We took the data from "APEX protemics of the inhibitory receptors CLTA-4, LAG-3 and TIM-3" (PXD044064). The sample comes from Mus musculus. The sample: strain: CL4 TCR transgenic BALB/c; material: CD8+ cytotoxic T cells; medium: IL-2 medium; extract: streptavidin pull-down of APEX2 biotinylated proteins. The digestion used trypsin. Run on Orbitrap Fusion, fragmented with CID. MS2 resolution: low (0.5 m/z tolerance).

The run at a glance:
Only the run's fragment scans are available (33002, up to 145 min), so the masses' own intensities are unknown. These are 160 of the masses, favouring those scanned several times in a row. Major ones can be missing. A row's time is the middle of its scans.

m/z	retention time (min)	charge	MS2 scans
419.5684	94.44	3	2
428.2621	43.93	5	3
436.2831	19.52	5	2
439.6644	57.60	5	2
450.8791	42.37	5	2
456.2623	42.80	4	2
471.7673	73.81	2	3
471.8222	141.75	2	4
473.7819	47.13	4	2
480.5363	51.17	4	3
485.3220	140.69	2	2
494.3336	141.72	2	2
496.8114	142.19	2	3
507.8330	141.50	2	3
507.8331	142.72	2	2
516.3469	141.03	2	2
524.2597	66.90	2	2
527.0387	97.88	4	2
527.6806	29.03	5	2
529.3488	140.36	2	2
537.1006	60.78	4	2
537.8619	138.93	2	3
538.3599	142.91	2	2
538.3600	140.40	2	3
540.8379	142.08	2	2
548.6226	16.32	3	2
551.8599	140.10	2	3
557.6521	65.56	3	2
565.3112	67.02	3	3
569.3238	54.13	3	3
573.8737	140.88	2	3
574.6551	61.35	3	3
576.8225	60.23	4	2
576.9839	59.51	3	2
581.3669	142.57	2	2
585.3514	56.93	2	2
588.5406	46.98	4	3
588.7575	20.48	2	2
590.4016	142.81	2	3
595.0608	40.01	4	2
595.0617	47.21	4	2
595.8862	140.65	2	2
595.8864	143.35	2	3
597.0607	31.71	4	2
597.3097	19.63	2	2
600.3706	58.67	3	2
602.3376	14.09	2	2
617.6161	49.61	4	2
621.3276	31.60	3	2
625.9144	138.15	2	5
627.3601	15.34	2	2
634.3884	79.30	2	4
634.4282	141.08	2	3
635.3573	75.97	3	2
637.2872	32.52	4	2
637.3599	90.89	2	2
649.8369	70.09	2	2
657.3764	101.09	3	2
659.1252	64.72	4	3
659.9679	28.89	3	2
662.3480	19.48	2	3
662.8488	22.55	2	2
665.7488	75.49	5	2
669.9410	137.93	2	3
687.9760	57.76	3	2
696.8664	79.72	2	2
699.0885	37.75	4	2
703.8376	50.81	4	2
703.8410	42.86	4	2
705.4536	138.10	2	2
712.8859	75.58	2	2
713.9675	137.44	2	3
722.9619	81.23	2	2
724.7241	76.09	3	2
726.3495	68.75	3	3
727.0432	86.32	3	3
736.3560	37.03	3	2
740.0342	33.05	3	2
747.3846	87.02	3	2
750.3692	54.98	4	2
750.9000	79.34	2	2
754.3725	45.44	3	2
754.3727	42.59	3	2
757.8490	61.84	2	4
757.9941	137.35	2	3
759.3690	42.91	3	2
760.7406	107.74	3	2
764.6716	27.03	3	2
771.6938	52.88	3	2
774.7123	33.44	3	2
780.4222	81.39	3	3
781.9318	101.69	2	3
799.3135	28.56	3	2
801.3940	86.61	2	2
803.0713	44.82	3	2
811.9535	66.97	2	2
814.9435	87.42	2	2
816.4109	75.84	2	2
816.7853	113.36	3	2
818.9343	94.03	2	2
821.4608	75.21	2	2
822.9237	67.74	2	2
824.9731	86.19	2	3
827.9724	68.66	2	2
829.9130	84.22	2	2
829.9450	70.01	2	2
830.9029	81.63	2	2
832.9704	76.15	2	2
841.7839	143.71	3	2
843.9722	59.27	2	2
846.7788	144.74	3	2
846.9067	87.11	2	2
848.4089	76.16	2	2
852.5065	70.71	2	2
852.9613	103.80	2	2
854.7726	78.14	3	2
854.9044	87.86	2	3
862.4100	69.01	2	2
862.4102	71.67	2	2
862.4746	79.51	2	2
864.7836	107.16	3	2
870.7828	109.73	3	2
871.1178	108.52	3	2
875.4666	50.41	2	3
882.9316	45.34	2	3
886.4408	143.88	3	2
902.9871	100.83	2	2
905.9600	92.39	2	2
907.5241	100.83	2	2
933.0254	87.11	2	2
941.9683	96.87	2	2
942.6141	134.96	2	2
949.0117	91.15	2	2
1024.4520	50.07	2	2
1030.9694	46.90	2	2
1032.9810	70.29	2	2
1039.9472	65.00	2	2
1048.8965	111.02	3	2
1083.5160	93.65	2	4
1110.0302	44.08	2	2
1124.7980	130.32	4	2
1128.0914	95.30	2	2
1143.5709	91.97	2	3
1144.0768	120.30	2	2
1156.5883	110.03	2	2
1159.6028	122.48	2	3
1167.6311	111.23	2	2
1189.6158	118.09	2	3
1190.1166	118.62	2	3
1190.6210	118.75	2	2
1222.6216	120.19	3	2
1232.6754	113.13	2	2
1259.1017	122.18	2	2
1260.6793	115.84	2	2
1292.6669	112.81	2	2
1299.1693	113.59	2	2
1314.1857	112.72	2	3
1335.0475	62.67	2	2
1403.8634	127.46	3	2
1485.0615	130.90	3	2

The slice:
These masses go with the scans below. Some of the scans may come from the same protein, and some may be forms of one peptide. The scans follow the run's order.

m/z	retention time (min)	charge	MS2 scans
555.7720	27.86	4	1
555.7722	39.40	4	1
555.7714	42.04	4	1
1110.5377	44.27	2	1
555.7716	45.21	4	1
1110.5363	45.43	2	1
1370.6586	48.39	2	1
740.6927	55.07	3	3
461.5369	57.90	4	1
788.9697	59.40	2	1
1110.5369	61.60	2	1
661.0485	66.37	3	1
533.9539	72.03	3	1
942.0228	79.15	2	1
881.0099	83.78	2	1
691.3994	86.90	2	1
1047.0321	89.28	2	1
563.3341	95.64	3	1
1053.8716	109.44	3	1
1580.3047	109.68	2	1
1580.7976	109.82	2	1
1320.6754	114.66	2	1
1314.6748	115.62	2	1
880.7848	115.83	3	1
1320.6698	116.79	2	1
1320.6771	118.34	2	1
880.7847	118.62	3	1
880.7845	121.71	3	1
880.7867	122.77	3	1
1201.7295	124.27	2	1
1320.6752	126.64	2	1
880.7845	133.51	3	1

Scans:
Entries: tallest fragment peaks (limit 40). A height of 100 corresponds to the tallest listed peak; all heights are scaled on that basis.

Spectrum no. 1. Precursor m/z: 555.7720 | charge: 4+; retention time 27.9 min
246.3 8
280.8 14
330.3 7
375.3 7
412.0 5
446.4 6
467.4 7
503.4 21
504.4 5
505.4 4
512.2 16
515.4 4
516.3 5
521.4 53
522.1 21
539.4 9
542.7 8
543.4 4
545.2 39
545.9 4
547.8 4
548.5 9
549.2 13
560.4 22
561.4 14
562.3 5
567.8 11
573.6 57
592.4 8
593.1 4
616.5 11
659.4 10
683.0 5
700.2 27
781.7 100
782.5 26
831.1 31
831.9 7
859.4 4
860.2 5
Sequence: not identified

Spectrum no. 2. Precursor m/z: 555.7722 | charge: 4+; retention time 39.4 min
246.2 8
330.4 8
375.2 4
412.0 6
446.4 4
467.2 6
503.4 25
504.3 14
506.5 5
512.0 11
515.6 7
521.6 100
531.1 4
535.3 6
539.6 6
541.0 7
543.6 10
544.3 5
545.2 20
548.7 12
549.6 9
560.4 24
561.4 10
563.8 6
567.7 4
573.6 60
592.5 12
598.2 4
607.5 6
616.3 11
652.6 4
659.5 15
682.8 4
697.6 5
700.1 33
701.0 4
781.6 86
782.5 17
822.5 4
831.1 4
Sequence: [TMT6plex]-NAHS[Formyl]ATTWSGQYVGGAEAR
Confidence: 0.25
Not ruled out: [TMT6plex]-NAHSATTWS[Formyl]GQYVGGAEAR [0.20]; [TMT6plex]-NAHSATT[Formyl]WSGQYVGGAEAR [0.20]; [TMT6plex]-NAHSAT[Formyl]TWSGQYVGGAEAR [0.20]; anything else [0.15]
The doubt is over which residue is modified.
Interpreted peaks (top candidate): y2 at 246.2 | y7++ at 330.4 | y3 at 375.2 | y4 at 446.4 | y5 at 503.4 | b3-NH3 at 535.3 | y6 at 560.4 | y6 iso1 at 561.4 | b8++ at 563.8 | b9++ at 607.5 | y7 at 659.5 | b11++ at 700.1 | b12++ at 781.6 | b13++ at 831.1

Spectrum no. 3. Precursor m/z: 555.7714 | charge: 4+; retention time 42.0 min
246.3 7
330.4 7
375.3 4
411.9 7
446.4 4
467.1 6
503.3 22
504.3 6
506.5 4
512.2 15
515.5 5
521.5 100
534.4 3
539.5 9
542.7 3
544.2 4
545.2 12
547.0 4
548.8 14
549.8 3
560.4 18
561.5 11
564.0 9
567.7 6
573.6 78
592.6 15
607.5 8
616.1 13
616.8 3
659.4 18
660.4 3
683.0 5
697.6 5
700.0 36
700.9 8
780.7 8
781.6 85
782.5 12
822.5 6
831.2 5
Sequence: [TMT6plex]-NAHSATTWS[Formyl]GQYVGGAEAR
Confidence: 0.45
Not ruled out: [TMT6plex]-NAHS[Formyl]ATTWSGQYVGGAEAR [0.15]; [TMT6plex]-NAHSAT[Formyl]TWSGQYVGGAEAR [0.15]; [TMT6plex]-NAHSATT[Formyl]WSGQYVGGAEAR [0.15]
The doubt is over which residue is modified.
Interpreted peaks (top candidate): y2 at 246.3 | y7++ at 330.4 | y3 at 375.3 | y8++ at 411.9 | y4 at 446.4 | y5 at 503.3 | b3-H2O at 534.4 | y6 at 560.4 | b9++ at 607.5 | y7 at 659.4 | y7 iso1 at 660.4 | b11++ at 700.0 | b12++ at 781.6 | y8 at 822.5

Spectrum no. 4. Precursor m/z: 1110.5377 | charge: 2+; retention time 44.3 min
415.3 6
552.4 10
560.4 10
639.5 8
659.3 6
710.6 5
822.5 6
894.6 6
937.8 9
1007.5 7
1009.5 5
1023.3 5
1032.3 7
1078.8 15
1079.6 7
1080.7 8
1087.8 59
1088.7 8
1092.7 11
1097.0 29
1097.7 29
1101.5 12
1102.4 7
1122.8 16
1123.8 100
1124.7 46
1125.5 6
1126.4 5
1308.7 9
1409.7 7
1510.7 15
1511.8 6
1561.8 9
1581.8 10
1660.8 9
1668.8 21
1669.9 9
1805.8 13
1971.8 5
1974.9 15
Sequence: [TMT6plex]-NAHSATTWS[Formyl]GQYVGGAEAR
Confidence: 0.90
Interpreted peaks: b2 at 415.3 | b3 at 552.4 | y6 at 560.4 | b4 at 639.5 | y7 at 659.3 | b5 at 710.6 | y8 at 822.5 | b7-H2O at 894.6 | y10 at 1007.5 | b8-H2O at 1080.7 | precursor-H2O++ at 1101.5 | y12 at 1308.7 | y13 at 1409.7 | y14 at 1510.7 | y14 iso1 at 1511.8 | b12 at 1561.8 | y15 at 1581.8 | b13 at 1660.8 | y16 at 1668.8 | y16 iso1 at 1669.9 | y17 at 1805.8 | b17 at 1974.9

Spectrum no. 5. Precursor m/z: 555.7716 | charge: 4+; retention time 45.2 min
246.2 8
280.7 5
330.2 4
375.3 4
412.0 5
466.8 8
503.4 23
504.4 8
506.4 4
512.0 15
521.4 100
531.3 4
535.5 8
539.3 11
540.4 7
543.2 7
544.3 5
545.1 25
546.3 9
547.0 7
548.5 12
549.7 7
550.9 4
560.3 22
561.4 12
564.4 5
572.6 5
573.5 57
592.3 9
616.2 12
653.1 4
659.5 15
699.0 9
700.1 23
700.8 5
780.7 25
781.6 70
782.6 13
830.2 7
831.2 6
Sequence: [TMT6plex]-NAHSATTWS[Formyl]GQYVGGAEAR
Confidence: 0.20
Not ruled out: [TMT6plex]-NAHS[Formyl]ATTWSGQYVGGAEAR [0.05]; [TMT6plex]-NAHSAT[Formyl]TWSGQYVGGAEAR [0.05]; [TMT6plex]-NAHSATT[Formyl]WSGQYVGGAEAR [0.05]; anything else [0.65]
The doubt is over which residue is modified.
Interpreted peaks (top candidate): y2 at 246.2 | y6++ at 280.7 | y3 at 375.3 | y8++ at 412.0 | y5 at 503.4 | y6-NH3 at 543.2 | y6 at 560.3 | y7 at 659.5 | b11++ at 700.1 | b12++ at 781.6

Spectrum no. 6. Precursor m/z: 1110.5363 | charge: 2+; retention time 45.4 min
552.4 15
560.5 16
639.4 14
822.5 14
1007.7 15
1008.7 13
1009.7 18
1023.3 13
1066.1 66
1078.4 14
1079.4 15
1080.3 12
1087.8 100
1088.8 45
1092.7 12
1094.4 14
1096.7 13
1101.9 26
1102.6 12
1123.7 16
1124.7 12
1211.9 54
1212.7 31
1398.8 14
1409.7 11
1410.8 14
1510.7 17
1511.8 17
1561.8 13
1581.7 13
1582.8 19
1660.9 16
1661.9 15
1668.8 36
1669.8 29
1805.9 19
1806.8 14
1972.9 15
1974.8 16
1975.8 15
The same precursor as scan 4. A modification may sit on another residue here, which would move the fragments between the two sites. Recurring here: scan 4's y6, y8, y10, y13, y14, y15, y16 and y17.
Sequence: [TMT6plex]-NAHSATT[Formyl]WSGQYVGGAEAR
Confidence: 0.70
Not ruled out: [TMT6plex]-NAHSATTWS[Formyl]GQYVGGAEAR [0.10]; anything else [0.20]
The doubt is over which residue is modified.
Interpreted peaks (top candidate): b3 at 552.4 | y6 at 560.5 | b4 at 639.4 | y8 at 822.5 | y10 at 1007.7 | precursor-H2O++ at 1101.9 | b11 at 1398.8 | y13 at 1409.7 | y14 at 1510.7 | y14 iso1 at 1511.8 | b12 at 1561.8 | y15 at 1581.7 | b13 at 1660.9 | b13 iso1 at 1661.9 | y16 at 1668.8 | y16 iso1 at 1669.8 | y17 at 1805.9 | y17 iso1 at 1806.8

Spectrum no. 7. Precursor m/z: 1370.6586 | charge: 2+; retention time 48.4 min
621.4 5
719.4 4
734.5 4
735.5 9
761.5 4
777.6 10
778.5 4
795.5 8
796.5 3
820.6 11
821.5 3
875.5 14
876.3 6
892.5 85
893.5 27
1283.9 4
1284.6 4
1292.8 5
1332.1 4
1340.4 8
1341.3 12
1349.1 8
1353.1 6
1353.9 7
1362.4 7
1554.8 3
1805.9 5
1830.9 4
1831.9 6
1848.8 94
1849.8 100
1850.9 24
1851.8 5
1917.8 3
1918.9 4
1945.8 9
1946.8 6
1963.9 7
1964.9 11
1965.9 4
Sequence: [TMT6plex]-NNYRN[Deamidated]AHSATTWSGQYVGGAEAR
Confidence: 0.80
Not ruled out: anything else [0.20]
Interpreted peaks: b3 at 621.4 | b4 or y15++ at 777.6 | b5-NH3 at 875.5 | b5-NH3 iso1 at 876.3 | b5 at 892.5 | b5 iso1 at 893.5 | y18-H2O at 1830.9 | y18-NH3 at 1831.9 | y18 at 1848.8 | y18 iso1 at 1849.8 | y19-H2O at 1945.8 | y19 at 1963.9 | y19 iso1 at 1964.9

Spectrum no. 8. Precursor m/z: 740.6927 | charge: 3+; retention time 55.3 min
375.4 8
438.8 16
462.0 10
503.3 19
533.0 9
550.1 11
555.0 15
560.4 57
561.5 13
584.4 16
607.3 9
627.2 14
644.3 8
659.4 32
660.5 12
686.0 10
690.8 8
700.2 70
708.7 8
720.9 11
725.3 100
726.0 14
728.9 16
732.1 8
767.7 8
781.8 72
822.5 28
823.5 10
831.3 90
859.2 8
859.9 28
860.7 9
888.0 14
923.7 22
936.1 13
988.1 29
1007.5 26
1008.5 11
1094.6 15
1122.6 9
Sequence: unassigned

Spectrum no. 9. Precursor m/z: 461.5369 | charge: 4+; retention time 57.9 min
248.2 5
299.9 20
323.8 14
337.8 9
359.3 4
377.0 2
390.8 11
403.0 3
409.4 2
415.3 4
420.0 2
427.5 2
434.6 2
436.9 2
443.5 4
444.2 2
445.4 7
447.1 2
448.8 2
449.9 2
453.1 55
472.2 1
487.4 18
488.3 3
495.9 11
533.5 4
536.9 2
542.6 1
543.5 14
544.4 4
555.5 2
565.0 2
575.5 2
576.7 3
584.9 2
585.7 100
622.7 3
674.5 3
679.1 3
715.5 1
Sequence: [TMT6plex]-VTIMPK[TMT6plex]DIQLAR
Confidence: 0.99
Interpreted peaks: b4++ at 337.8 | y3 at 359.3 | y8+++ at 390.8 | y4 at 487.4 | y4 iso1 at 488.3 | b3 at 543.5 | b3 iso1 at 544.4 | b6++ at 565.0 | y8++ at 585.7 | b7++ at 622.7 | b4 at 674.5 | b8++ at 679.1 | y6 at 715.5

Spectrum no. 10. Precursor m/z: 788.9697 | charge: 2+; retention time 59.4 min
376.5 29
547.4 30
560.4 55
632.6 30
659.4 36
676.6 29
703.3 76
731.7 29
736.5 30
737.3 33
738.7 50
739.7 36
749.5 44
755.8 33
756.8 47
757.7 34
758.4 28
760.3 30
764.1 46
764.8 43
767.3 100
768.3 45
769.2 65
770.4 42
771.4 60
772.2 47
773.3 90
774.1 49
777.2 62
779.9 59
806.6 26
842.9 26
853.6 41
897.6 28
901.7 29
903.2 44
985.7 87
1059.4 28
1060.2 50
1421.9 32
Sequence: [TMT6plex]-STELQISNVK[TMT6plex]
Confidence: 0.50
Not ruled out: anything else [0.50]
Interpreted peaks: y1 at 376.5 | b3 at 547.4 | y4 at 676.6 | precursor-H2O++ at 779.9 | b6 at 901.7

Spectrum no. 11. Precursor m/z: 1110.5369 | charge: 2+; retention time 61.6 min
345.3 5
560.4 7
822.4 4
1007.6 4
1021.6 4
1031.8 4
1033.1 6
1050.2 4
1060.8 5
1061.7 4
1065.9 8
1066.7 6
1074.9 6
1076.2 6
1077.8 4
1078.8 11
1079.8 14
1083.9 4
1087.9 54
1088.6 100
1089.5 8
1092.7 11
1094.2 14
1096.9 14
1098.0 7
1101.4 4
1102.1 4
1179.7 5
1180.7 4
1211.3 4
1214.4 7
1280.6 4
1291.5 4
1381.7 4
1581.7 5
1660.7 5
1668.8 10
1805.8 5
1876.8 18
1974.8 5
Same precursor as scan 4, but 17 min later. A modification may sit on another residue here, which would move the fragments between the two sites. Shared peaks include that scan's b13, b17, y6, y10, y15, y16 and y17.
Sequence: [TMT6plex]-NAHSAT[Formyl]TWSGQYVGGAEAR
Confidence: 0.60
Not ruled out: [TMT6plex]-NAHSATT[Formyl]WSGQYVGGAEAR [0.20]; [TMT6plex]-NAHS[Formyl]ATTWSGQYVGGAEAR [0.05]
The doubt is over which residue is modified.
Interpreted peaks (top candidate): y6 at 560.4 | y10 at 1007.6 | y11 at 1094.2 | precursor-H2O++ at 1101.4 | y12 at 1280.6 | y15 at 1581.7 | b13 at 1660.7 | y16 at 1668.8 | y17 at 1805.8 | y18 at 1876.8 | b17 at 1974.8

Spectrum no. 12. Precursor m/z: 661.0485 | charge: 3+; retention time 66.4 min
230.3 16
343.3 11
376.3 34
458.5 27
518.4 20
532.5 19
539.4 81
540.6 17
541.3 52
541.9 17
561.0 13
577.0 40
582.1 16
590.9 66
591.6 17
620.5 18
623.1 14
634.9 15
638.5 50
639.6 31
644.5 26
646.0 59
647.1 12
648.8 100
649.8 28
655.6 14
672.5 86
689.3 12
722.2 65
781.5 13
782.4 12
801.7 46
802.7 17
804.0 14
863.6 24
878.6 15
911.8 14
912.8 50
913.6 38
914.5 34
Sequence: [TMT6plex]-EK[TMT6plex]LHDVDFYK[TMT6plex]
Confidence: 0.90
Interpreted peaks: y1 at 376.3 | b5-H2O++ at 532.5 | y2 at 539.4 | y2 iso1 at 540.6 | b5++ at 541.3 | y7++ at 577.0 | b6-H2O++ at 582.1 | b6++ at 590.9 | b7++ at 648.8 | b8++ at 722.2 | y4 or a3 at 801.7

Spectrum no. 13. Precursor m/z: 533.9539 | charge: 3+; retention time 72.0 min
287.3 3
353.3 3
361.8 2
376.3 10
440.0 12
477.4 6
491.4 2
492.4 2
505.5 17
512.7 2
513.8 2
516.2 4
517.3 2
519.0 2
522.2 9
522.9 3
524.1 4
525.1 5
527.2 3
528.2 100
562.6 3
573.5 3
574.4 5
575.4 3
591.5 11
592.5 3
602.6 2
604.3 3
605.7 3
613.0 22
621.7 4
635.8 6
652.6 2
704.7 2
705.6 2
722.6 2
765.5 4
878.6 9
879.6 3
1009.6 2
Sequence: [TMT6plex]-DYQELMNTK[TMT6plex]
Confidence: 0.85
Not ruled out: anything else [0.15]
Interpreted peaks: y4++ at 361.8 | y1 at 376.3 | b5++ at 440.0 | y2 at 477.4 | b6++ at 505.5 | precursor-H2O+++ at 528.2 | b7++ at 562.6 | y3-H2O at 573.5 | y3-NH3 at 574.4 | y3 at 591.5 | y3 iso1 at 592.5 | b8++ at 613.0 | y4 at 722.6 | b4 at 765.5 | b5 at 878.6 | b5 iso1 at 879.6 | b6 at 1009.6

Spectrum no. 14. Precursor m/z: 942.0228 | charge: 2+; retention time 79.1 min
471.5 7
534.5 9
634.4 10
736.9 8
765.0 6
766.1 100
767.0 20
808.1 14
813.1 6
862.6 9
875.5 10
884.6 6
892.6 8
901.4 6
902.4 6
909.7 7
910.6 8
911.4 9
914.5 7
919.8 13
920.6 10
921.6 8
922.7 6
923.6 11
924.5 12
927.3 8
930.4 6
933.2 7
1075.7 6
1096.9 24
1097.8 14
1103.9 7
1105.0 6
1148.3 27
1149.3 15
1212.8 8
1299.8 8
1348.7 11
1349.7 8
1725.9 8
Sequence: [TMT6plex]-LQISHEAAAC[Carbamidomethyl]ITALR
Confidence: 0.90
Interpreted peaks: b2 at 471.5 | y8 at 875.5 | a6 at 909.7 | precursor-H2O++ at 933.2 | y10 at 1075.7 | y11 at 1212.8 | y12 at 1299.8

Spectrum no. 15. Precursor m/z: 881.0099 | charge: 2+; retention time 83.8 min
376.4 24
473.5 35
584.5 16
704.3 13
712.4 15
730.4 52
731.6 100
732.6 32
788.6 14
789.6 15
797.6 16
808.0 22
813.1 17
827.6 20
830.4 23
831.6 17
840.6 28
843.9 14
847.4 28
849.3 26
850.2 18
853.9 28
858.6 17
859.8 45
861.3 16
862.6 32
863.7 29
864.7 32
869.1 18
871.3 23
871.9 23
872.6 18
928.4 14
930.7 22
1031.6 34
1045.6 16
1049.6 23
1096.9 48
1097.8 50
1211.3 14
Sequence: [TMT6plex]-IIQFQATPC[Carbamidomethyl]PK[TMT6plex]
Confidence: 0.99
Interpreted peaks: y1 at 376.4 | y2 at 473.5 | b3 at 584.5 | y4-H2O at 712.4 | y4 at 730.4 | b4 at 731.6 | b4 iso1 at 732.6 | y5 at 831.6 | b5 at 859.8 | precursor-H2O++ at 871.9 | b6 at 930.7 | b7 at 1031.6

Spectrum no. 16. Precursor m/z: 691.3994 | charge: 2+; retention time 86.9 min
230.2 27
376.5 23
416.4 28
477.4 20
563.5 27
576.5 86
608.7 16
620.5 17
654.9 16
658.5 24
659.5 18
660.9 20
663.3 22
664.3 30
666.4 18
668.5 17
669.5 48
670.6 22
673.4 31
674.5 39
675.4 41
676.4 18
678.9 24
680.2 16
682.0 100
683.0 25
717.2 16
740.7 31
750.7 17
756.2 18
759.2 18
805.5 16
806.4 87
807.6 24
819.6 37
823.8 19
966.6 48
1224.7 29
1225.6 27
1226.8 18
Sequence: [TMT6plex]-DAM[Oxidation]RSVTK[TMT6plex]
Confidence: 0.95
Interpreted peaks: y1 at 376.5 | b2 at 416.4 | y2 at 477.4 | b3 at 563.5 | y3 at 576.5 | precursor-H2O++ at 682.0 | b5 at 806.4 | b5 iso1 at 807.6 | y5 at 819.6 | y6 at 966.6

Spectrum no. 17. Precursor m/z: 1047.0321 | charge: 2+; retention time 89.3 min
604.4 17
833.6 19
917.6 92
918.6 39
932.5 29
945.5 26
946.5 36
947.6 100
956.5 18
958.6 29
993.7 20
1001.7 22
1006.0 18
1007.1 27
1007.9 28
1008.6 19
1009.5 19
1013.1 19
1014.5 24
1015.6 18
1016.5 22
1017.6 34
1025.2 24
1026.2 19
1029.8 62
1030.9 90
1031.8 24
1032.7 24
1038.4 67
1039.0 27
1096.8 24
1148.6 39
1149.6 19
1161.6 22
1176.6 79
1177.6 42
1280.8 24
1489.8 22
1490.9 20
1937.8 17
Sequence: [TMT6plex]-NNSSSNVEDTIVALNMR
Confidence: 0.90
Interpreted peaks: y5 at 604.4 | b6 at 833.6 | y8 at 917.6 | y8 iso1 at 918.6 | b7 at 932.5 | precursor-H2O++ at 1038.4 | a9 at 1148.6 | y10 at 1161.6 | b9 at 1176.6 | b9 iso1 at 1177.6 | b12 at 1489.8 | b12 iso1 at 1490.9

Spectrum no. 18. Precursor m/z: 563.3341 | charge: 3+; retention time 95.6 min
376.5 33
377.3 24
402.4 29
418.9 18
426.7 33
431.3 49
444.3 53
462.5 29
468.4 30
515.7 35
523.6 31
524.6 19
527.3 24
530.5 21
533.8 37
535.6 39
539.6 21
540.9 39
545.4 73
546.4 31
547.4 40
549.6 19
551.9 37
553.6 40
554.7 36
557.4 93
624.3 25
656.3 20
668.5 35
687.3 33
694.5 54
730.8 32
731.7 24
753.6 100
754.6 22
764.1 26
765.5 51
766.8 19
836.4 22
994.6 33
Sequence: [TMT6plex]-LPLAEVAAHPWVR
Confidence: 0.99
Interpreted peaks: y7++ at 418.9 | b6++ at 426.7 | b7++ at 462.5 | y8++ at 468.4 | b3 at 553.6 | y4 at 557.4 | y5 at 694.5 | b5 at 753.6 | b5 iso1 at 754.6 | y6 at 765.5 | y7 at 836.4 | b8 at 994.6

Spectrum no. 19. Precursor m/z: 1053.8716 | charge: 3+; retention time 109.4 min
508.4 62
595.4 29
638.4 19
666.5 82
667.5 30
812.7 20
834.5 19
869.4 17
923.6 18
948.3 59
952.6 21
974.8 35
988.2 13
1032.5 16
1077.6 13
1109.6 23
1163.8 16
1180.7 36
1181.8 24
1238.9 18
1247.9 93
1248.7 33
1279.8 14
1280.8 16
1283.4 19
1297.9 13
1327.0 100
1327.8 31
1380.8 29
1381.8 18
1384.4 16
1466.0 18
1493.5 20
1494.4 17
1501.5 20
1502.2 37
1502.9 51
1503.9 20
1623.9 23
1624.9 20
Sequence: [TMT6plex]-YDSAPATDGSGTALGWTVAWK[TMT6plex]NNYR
Confidence: 0.99
Interpreted peaks: b2 at 508.4 | b3 at 595.4 | a4 at 638.4 | b4 at 666.5 | b4 iso1 at 667.5 | y11++ at 812.7 | b6 at 834.5 | y12++ at 869.4 | y5 at 923.6 | y15-H2O++ at 974.8 | b8-H2O at 1032.5 | y6 at 1109.6 | y19++ at 1163.8 | y7 at 1180.7 | y7 iso1 at 1181.8 | y21-H2O++ at 1238.9 | y21++ at 1247.9 | y8 at 1279.8 | y22++ at 1283.4 | b21++ at 1297.9 | y23++ at 1327.0 | y9 at 1380.8 | y9 iso1 at 1381.8 | y24++ at 1384.4 | b24++ at 1493.5 | y11 at 1623.9 | y11 iso1 at 1624.9

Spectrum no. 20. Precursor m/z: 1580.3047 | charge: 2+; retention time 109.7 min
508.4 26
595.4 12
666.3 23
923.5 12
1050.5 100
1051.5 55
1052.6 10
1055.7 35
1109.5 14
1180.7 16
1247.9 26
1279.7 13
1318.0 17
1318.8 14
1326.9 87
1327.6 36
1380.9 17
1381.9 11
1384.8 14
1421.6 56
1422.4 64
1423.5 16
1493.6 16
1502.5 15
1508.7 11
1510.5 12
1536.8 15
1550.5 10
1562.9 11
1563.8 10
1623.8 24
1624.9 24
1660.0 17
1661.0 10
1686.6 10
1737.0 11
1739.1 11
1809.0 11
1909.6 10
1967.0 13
Same neutral mass as scan 19, in a different charge state and at about the same time. The peaks in common include scan 19's y5, y6, y7, y8, y9, y11, y21++ and y23++.
Sequence: [TMT6plex]-YDSAPATDGSGTALGWTVAWK[TMT6plex]NNYR
Confidence: 0.99
Interpreted peaks: b2 at 508.4 | b3 at 595.4 | b4 at 666.3 | y5 at 923.5 | b8 at 1050.5 | b8 iso1 at 1051.5 | y17++ at 1055.7 | y6 at 1109.5 | y7 at 1180.7 | y21++ at 1247.9 | y8 at 1279.7 | y23++ at 1326.9 | y9 at 1380.9 | y9 iso1 at 1381.9 | b24++ at 1493.6 | a14 at 1508.7 | b14 at 1536.8 | y11 at 1623.8 | y11 iso1 at 1624.9 | y12 at 1737.0

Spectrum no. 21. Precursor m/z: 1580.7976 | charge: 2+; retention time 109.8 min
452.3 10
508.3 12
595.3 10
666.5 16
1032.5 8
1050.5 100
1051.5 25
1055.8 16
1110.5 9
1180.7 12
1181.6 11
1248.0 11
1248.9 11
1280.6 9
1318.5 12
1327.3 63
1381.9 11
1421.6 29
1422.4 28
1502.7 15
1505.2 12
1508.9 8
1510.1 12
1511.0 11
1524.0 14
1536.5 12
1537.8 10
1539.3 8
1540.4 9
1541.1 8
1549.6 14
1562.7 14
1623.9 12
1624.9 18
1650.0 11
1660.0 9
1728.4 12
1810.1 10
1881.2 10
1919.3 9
Compared with scan 20, this peptide measures about 0.99 Da heavier. Recurring here: that scan's b2, b3, b4, b8 and y23++.
Sequence: [TMT6plex]-YDSAPATDGSGTALGWTVAWK[TMT6plex]N[Deamidated]NYR
Confidence: 0.65
Not ruled out: [TMT6plex]-YDSAPATDGSGTALGWTVAWK[TMT6plex]NN[Deamidated]YR [0.25]; anything else [0.10]
The doubt is over which residue is modified.
Interpreted peaks (top candidate): y3 at 452.3 | b2 at 508.3 | b3 at 595.3 | b4 at 666.5 | b8-H2O at 1032.5 | b8 at 1050.5 | b8 iso1 at 1051.5 | y6 at 1110.5 | y7 at 1181.6 | y8 at 1280.6 | y23++ at 1327.3 | y9 at 1381.9 | y11 at 1624.9

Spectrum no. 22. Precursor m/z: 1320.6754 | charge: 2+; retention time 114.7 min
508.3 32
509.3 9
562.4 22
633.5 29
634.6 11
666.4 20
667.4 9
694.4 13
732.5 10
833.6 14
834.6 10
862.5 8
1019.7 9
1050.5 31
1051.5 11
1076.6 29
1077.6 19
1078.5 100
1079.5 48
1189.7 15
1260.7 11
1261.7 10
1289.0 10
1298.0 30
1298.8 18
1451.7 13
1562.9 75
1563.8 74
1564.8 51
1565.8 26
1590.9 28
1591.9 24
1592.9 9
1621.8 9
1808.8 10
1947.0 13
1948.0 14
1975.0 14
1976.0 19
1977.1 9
Sequence: [TMT6plex]-YDSAPATDGS[Formyl]GTALGWTVAWK[TMT6plex]
Confidence: 0.25
Not ruled out: [TMT6plex]-YDS[Formyl]APATDGSGTALGWTVAWK[TMT6plex] [0.25]; [TMT6plex]-YDSAPAT[Formyl]DGSGTALGWTVAWK[TMT6plex] [0.20]; [TMT6plex]-YDSAPATDGSGT[Formyl]ALGWTVAWK[TMT6plex] [0.15]; anything else [0.15]
The doubt is over which residue is modified.
Interpreted peaks (top candidate): b2 at 508.3 | b2 iso1 at 509.3 | y2 at 562.4 | y3 at 633.5 | y3 iso1 at 634.6 | b4 at 666.4 | b4 iso1 at 667.4 | y4 at 732.5 | y5 at 833.6 | y6 at 1019.7 | b8 at 1050.5 | b8 iso1 at 1051.5 | y7 at 1076.6 | y7 iso1 at 1077.6 | y8 at 1189.7 | y9 at 1260.7 | y9 iso1 at 1261.7 | b13 at 1451.7 | y13 at 1590.9 | y13 iso1 at 1591.9 | b15 at 1621.8 | y17 at 1975.0 | y17 iso1 at 1976.0

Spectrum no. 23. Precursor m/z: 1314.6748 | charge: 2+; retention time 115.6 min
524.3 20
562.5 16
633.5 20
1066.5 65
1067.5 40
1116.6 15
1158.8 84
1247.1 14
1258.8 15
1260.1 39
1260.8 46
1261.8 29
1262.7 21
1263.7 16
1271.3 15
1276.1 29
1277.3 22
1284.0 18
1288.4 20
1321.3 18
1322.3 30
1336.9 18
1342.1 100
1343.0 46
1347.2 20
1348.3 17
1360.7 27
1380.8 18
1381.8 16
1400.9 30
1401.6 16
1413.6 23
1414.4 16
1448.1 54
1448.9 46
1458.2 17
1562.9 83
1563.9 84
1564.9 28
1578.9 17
Sequence: [TMT6plex]-YDSAP[Oxidation]ATDGSGTALGWTVAWK[TMT6plex]
Confidence: 0.30
Not ruled out: anything else [0.70]
Interpreted peaks: y2 at 562.5 | y3 at 633.5 | b8 at 1066.5 | b8 iso1 at 1067.5 | y9 at 1260.8 | y9 iso1 at 1261.8 | y11-H2O at 1400.9 | y13 at 1562.9 | y13 iso1 at 1563.9

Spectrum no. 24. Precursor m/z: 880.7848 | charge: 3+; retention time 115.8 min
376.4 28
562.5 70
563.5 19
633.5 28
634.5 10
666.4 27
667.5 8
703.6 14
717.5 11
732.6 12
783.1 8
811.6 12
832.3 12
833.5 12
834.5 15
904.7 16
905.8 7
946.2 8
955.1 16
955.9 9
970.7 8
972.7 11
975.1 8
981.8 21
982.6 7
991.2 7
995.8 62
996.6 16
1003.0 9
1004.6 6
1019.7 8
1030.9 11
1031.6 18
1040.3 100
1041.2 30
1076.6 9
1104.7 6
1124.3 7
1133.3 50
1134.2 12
Sequence: [TMT6plex]-YDSAPAT[Formyl]DGSGTALGWTVAWK[TMT6plex]
Confidence: 0.30
Not ruled out: [TMT6plex]-YDSAPATDGS[Formyl]GTALGWTVAWK[TMT6plex] [0.30]; [TMT6plex]-YDSAPATDGSGT[Formyl]ALGWTVAWK[TMT6plex] [0.25]; anything else [0.15]
The doubt is over which residue is modified.
Interpreted peaks (top candidate): y1 at 376.4 | y2 at 562.5 | y2 iso1 at 563.5 | y3 at 633.5 | y3 iso1 at 634.5 | b4 at 666.4 | b4 iso1 at 667.5 | b13-H2O++ at 717.5 | y4 at 732.6 | b14++ at 783.1 | b15++ at 811.6 | y5 at 833.5 | b6 at 834.5 | b16++ at 904.7 | b17-H2O++ at 946.2 | b17++ at 955.1 | b18-H2O++ at 995.8 | b18++ at 1004.6 | y6 at 1019.7 | b19++ at 1040.3 | y7 at 1076.6 | b20-H2O++ at 1124.3 | b20++ at 1133.3

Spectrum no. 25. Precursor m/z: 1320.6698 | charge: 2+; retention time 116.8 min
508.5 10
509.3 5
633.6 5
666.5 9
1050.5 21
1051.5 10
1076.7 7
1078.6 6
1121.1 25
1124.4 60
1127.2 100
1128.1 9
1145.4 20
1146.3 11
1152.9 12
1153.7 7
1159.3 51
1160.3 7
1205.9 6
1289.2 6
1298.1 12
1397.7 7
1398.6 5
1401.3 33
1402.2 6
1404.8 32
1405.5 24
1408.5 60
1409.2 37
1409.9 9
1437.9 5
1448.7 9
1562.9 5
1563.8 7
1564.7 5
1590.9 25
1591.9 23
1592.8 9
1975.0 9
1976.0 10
Sequence: [TMT6plex]-YDSAPATDGS[Formyl]GTALGWTVAWK[TMT6plex]
Confidence: 0.20
Not ruled out: [TMT6plex]-YDSAPATDGSGT[Formyl]ALGWTVAWK[TMT6plex] [0.10]; anything else [0.70]
The doubt is over which residue is modified.
Interpreted peaks (top candidate): b2 at 508.5 | y3 at 633.6 | b4 at 666.5 | b8 at 1050.5 | b8 iso1 at 1051.5 | y7 at 1076.7 | y20++ at 1124.4 | y13 at 1590.9 | y13 iso1 at 1591.9 | y17 at 1975.0 | y17 iso1 at 1976.0

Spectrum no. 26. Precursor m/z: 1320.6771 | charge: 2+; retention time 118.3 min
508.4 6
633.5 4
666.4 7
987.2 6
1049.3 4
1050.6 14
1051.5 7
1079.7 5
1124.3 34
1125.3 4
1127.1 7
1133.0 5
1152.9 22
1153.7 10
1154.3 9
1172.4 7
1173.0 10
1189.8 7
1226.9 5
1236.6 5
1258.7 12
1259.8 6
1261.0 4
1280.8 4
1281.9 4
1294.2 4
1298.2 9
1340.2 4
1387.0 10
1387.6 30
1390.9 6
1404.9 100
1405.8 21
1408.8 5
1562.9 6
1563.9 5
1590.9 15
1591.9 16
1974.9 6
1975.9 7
Sequence: [TMT6plex]-YDSAPATDGS[Formyl]GTALGWTVAWK[TMT6plex]
Confidence: 0.20
Not ruled out: [TMT6plex]-YDSAPATDGSGT[Formyl]ALGWTVAWK[TMT6plex] [0.20]; anything else [0.60]
The doubt is over which residue is modified.
Interpreted peaks (top candidate): b2 at 508.4 | y3 at 633.5 | b4 at 666.4 | b8 at 1050.6 | b8 iso1 at 1051.5 | a9 at 1079.7 | y20++ at 1124.3 | y8 at 1189.8 | y13 at 1590.9 | y13 iso1 at 1591.9 | y17 at 1974.9 | y17 iso1 at 1975.9

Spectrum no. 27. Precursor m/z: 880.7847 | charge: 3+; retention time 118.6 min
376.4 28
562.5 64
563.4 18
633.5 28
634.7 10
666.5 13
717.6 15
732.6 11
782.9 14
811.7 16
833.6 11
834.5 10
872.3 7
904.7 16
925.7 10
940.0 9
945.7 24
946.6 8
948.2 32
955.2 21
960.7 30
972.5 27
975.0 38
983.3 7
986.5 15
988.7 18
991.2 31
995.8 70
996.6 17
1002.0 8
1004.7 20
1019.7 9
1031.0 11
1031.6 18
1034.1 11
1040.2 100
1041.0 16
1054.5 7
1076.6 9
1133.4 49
Sequence: [TMT6plex]-YDSAPAT[Formyl]DGSGTALGWTVAWK[TMT6plex]
Confidence: 0.35
Not ruled out: [TMT6plex]-YDSAPATDGS[Formyl]GTALGWTVAWK[TMT6plex] [0.25]; [TMT6plex]-YDSAPATDGSGT[Formyl]ALGWTVAWK[TMT6plex] [0.20]; anything else [0.20]
The doubt is over which residue is modified.
Interpreted peaks (top candidate): y1 at 376.4 | y2 at 562.5 | y2 iso1 at 563.4 | y3 at 633.5 | b4 at 666.5 | b13-H2O++ at 717.6 | y4 at 732.6 | b14++ at 782.9 | b15++ at 811.7 | y5 at 833.6 | y16++ at 940.0 | b17++ at 955.2 | b18-H2O++ at 995.8 | b18++ at 1004.7 | y6 at 1019.7 | b19++ at 1040.2 | y7 at 1076.6 | b20++ at 1133.4

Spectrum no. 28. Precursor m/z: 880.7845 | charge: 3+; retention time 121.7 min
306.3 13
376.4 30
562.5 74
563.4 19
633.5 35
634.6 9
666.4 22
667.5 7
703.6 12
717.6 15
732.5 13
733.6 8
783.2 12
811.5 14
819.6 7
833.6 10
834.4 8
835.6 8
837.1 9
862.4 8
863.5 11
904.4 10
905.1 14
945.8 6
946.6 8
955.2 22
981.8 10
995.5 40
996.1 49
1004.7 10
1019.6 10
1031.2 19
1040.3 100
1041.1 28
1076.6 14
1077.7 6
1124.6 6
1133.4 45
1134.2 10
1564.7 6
Sequence: [TMT6plex]-YDSAPAT[Formyl]DGSGTALGWTVAWK[TMT6plex]
Confidence: 0.30
Not ruled out: [TMT6plex]-YDSAPATDGS[Formyl]GTALGWTVAWK[TMT6plex] [0.20]; [TMT6plex]-YDS[Formyl]APATDGSGTALGWTVAWK[TMT6plex] [0.15]; [TMT6plex]-YDSAPATDGSGT[Formyl]ALGWTVAWK[TMT6plex] [0.15]; anything else [0.20]
The doubt is over which residue is modified.
Interpreted peaks (top candidate): y1 at 376.4 | y2 at 562.5 | y2 iso1 at 563.4 | y3 at 633.5 | y3 iso1 at 634.6 | b4 at 666.4 | b4 iso1 at 667.5 | b13-H2O++ at 717.6 | y4 at 732.5 | b14++ at 783.2 | b15++ at 811.5 | y5 at 833.6 | b16++ or y15++ at 904.4 | b17-H2O++ at 945.8 | b17++ at 955.2 | b18-H2O++ at 995.5 | b18++ at 1004.7 | y6 at 1019.6 | b19-H2O++ at 1031.2 | b19++ at 1040.3 | y7 at 1076.6 | y7 iso1 at 1077.7 | b20++ at 1133.4 | b14 at 1564.7

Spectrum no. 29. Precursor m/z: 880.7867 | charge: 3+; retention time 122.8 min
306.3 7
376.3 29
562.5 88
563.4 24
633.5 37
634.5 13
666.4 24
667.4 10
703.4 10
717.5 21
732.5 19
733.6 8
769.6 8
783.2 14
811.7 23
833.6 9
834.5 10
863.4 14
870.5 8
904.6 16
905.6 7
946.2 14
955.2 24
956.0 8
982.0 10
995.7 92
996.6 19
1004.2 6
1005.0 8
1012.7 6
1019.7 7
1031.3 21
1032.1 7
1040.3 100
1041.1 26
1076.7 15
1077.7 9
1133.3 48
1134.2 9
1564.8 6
Sequence: [TMT6plex]-YDSAPATDGS[Formyl]GTALGWTVAWK[TMT6plex]
Confidence: 0.15
Not ruled out: [TMT6plex]-YDSAPATDGSGT[Formyl]ALGWTVAWK[TMT6plex] [0.10]; [TMT6plex]-YDSAPAT[Formyl]DGSGTALGWTVAWK[TMT6plex] [0.10]; anything else [0.65]
The doubt is over which residue is modified.
Interpreted peaks (top candidate): y1 at 376.3 | y2 at 562.5 | y2 iso1 at 563.4 | y3 at 633.5 | y3 iso1 at 634.5 | b4 at 666.4 | b4 iso1 at 667.4 | b13-H2O++ at 717.5 | y4 at 732.5 | y4 iso1 at 733.6 | b14++ at 783.2 | b15++ at 811.7 | y5 at 833.6 | b6 at 834.5 | b16++ at 904.6 | b17-H2O++ at 946.2 | b17++ at 955.2 | b18-H2O++ at 995.7 | y6 at 1019.7 | b19-H2O++ at 1031.3 | b19++ at 1040.3 | y7 at 1076.7 | y7 iso1 at 1077.7 | b20++ at 1133.3 | b14 at 1564.8

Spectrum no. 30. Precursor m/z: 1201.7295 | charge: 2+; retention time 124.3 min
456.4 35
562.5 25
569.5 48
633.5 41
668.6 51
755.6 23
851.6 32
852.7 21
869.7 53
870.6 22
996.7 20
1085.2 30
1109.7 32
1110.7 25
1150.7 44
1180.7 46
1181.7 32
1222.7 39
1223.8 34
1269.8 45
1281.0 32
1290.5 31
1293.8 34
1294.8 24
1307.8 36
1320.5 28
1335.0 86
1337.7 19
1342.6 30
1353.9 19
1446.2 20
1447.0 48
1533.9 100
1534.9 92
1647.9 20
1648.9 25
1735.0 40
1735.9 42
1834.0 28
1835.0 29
Sequence: [TMT6plex]-LLIVSNPVDILTYVAWK[TMT6plex]
Confidence: 0.99
Interpreted peaks: b2 at 456.4 | y2 at 562.5 | b3 at 569.5 | y3 at 633.5 | b4 at 668.6 | b5 at 755.6 | b6-H2O at 851.6 | b6 at 869.7 | b6 iso1 at 870.6 | y6 at 996.7 | y7 at 1109.7 | y7 iso1 at 1110.7 | b9 at 1180.7 | b9 iso1 at 1181.7 | y8 at 1222.7 | y8 iso1 at 1223.8 | b10 at 1293.8 | b10 iso1 at 1294.8 | y9 at 1337.7 | y11 at 1533.9 | y11 iso1 at 1534.9 | y12 at 1647.9 | y12 iso1 at 1648.9 | y13 at 1735.0 | y13 iso1 at 1735.9 | y14 at 1834.0 | y14 iso1 at 1835.0

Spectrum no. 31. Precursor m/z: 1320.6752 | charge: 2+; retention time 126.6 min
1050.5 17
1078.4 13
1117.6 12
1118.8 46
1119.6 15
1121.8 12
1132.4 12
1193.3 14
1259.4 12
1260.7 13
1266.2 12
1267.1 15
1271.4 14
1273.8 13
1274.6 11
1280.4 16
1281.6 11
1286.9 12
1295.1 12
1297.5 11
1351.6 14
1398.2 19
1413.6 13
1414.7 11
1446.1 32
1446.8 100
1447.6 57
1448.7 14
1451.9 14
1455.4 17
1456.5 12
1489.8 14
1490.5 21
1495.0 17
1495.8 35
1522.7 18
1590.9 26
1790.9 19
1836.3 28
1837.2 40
Sequence: [TMT6plex]-YDSAPATDGSGT[Formyl]ALGWTVAWK[TMT6plex]
Confidence: 0.30
Not ruled out: [TMT6plex]-YDSAPATDGS[Formyl]GTALGWTVAWK[TMT6plex] [0.05]; anything else [0.65]
The doubt is over which residue is modified.
Interpreted peaks (top candidate): b8 at 1050.5 | y9 at 1260.7 | y11 at 1446.8 | y11 iso1 at 1447.6 | y13 at 1590.9

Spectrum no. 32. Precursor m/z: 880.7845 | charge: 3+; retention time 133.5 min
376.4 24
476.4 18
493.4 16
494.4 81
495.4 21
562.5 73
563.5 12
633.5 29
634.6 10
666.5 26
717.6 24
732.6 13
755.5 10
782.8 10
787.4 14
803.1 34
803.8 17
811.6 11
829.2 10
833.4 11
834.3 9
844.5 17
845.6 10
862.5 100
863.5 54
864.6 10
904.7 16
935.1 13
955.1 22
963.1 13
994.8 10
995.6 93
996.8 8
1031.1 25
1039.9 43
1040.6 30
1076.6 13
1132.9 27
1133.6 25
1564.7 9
Sequence: [TMT6plex]-YDSAPAT[Formyl]DGSGTALGWTVAWK[TMT6plex]
Confidence: 0.10
Not ruled out: [TMT6plex]-YDSAPATDGS[Formyl]GTALGWTVAWK[TMT6plex] [0.10]; [TMT6plex]-YDSAPATDGSGT[Formyl]ALGWTVAWK[TMT6plex] [0.10]; anything else [0.70]
The doubt is over which residue is modified.
Interpreted peaks (top candidate): y1 at 376.4 | y2 at 562.5 | y2 iso1 at 563.5 | y3 at 633.5 | y3 iso1 at 634.6 | b4 at 666.5 | b13-H2O++ at 717.6 | y4 at 732.6 | b15++ at 811.6 | b16++ at 904.7 | b17++ at 955.1 | b18-H2O++ at 995.6 | b19-H2O++ at 1031.1 | b19++ at 1039.9 | y7 at 1076.6 | b20++ at 1132.9 | b14 at 1564.7

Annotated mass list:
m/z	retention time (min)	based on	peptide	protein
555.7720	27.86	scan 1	unassigned	-
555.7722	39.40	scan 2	[TMT6plex]-NAHS[Formyl]ATTWSGQYVGGAEAR (site uncertain)	Streptavidin (P22629) of Streptomyces avidinii, a contaminant
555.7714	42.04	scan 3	[TMT6plex]-NAHSATTWS[Formyl]GQYVGGAEAR (site uncertain)	Streptavidin (P22629) of Streptomyces avidinii, a contaminant
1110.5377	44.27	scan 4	[TMT6plex]-NAHSATTWS[Formyl]GQYVGGAEAR	Streptavidin (P22629) of Streptomyces avidinii, a contaminant
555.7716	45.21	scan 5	[TMT6plex]-NAHSATTWS[Formyl]GQYVGGAEAR (only a guess)	Streptavidin (P22629) of Streptomyces avidinii, a contaminant, if the peptide is right
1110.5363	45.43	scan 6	[TMT6plex]-NAHSATT[Formyl]WSGQYVGGAEAR (site uncertain)	Streptavidin (P22629) of Streptomyces avidinii, a contaminant
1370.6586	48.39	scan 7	[TMT6plex]-NNYRN[Deamidated]AHSATTWSGQYVGGAEAR (uncertain)	Streptavidin (P22629) of Streptomyces avidinii, a contaminant, if the peptide is right
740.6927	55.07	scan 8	unassigned	-
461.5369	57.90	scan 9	[TMT6plex]-VTIMPK[TMT6plex]DIQLAR	H3c1 (or a close relative)
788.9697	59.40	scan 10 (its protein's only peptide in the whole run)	[TMT6plex]-STELQISNVK[TMT6plex] (uncertain)	Nvl, if the peptide is right (rests on one peptide)
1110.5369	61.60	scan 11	[TMT6plex]-NAHSAT[Formyl]TWSGQYVGGAEAR (site uncertain)	Streptavidin (P22629) of Streptomyces avidinii, a contaminant
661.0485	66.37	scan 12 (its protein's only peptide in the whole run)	[TMT6plex]-EK[TMT6plex]LHDVDFYK[TMT6plex]	Ccdc88c (rests on one peptide)
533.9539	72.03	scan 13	[TMT6plex]-DYQELMNTK[TMT6plex]	KRT1 of Homo sapiens (or a close relative), a contaminant
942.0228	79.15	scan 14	[TMT6plex]-LQISHEAAAC[Carbamidomethyl]ITALR	a variant or close relative of Dhx9
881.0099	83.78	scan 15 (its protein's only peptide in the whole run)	[TMT6plex]-IIQFQATPC[Carbamidomethyl]PK[TMT6plex]	Rbpj (rests on one peptide)
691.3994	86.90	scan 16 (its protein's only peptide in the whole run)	[TMT6plex]-DAM[Oxidation]RSVTK[TMT6plex]	Ddx56 (rests on one peptide)
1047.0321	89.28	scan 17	[TMT6plex]-NNSSSNVEDTIVALNMR	Nup98
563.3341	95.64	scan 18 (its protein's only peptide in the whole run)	[TMT6plex]-LPLAEVAAHPWVR	Aurkb (rests on one peptide)
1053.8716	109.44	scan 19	[TMT6plex]-YDSAPATDGSGTALGWTVAWK[TMT6plex]NNYR	Streptavidin (P22629) of Streptomyces avidinii, a contaminant
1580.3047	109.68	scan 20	[TMT6plex]-YDSAPATDGSGTALGWTVAWK[TMT6plex]NNYR	Streptavidin (P22629) of Streptomyces avidinii, a contaminant
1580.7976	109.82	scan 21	[TMT6plex]-YDSAPATDGSGTALGWTVAWK[TMT6plex]N[Deamidated]NYR (site uncertain)	Streptavidin (P22629) of Streptomyces avidinii, a contaminant
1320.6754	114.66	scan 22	[TMT6plex]-YDSAPATDGS[Formyl]GTALGWTVAWK[TMT6plex] (site uncertain)	Streptavidin (P22629) of Streptomyces avidinii, a contaminant
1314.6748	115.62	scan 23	[TMT6plex]-YDSAP[Oxidation]ATDGSGTALGWTVAWK[TMT6plex] (only a guess)	Streptavidin (P22629) of Streptomyces avidinii, a contaminant, if the peptide is right
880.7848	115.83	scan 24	[TMT6plex]-YDSAPAT[Formyl]DGSGTALGWTVAWK[TMT6plex] (site uncertain)	Streptavidin (P22629) of Streptomyces avidinii, a contaminant
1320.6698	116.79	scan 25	[TMT6plex]-YDSAPATDGS[Formyl]GTALGWTVAWK[TMT6plex] (only a guess)	Streptavidin (P22629) of Streptomyces avidinii, a contaminant, if the peptide is right
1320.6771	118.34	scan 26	[TMT6plex]-YDSAPATDGS[Formyl]GTALGWTVAWK[TMT6plex] (only a guess)	Streptavidin (P22629) of Streptomyces avidinii, a contaminant, if the peptide is right
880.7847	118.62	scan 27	[TMT6plex]-YDSAPAT[Formyl]DGSGTALGWTVAWK[TMT6plex] (site uncertain)	Streptavidin (P22629) of Streptomyces avidinii, a contaminant
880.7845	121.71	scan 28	[TMT6plex]-YDSAPAT[Formyl]DGSGTALGWTVAWK[TMT6plex] (only a guess)	Streptavidin (P22629) of Streptomyces avidinii, a contaminant, if the peptide is right
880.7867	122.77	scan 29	[TMT6plex]-YDSAPATDGS[Formyl]GTALGWTVAWK[TMT6plex] (only a guess)	Streptavidin (P22629) of Streptomyces avidinii, a contaminant, if the peptide is right
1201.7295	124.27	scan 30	[TMT6plex]-LLIVSNPVDILTYVAWK[TMT6plex]	Ldha
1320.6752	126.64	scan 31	[TMT6plex]-YDSAPATDGSGT[Formyl]ALGWTVAWK[TMT6plex] (only a guess)	Streptavidin (P22629) of Streptomyces avidinii, a contaminant, if the peptide is right
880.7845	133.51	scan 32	[TMT6plex]-YDSAPAT[Formyl]DGSGTALGWTVAWK[TMT6plex] (only a guess)	Streptavidin (P22629) of Streptomyces avidinii, a contaminant, if the peptide is right

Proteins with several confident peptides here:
- Scans 2, 3, 4, 6, 11, 19, 20, 21, 22, 24 and 27: 3 peptides of Streptavidin (P22629, Streptomyces avidinii), a common contaminant. These scans cover residues 84-127 of its 183 residues. Scans 5, 7, 23, 25, 26, 28, 29, 31 and 32 may belong here too.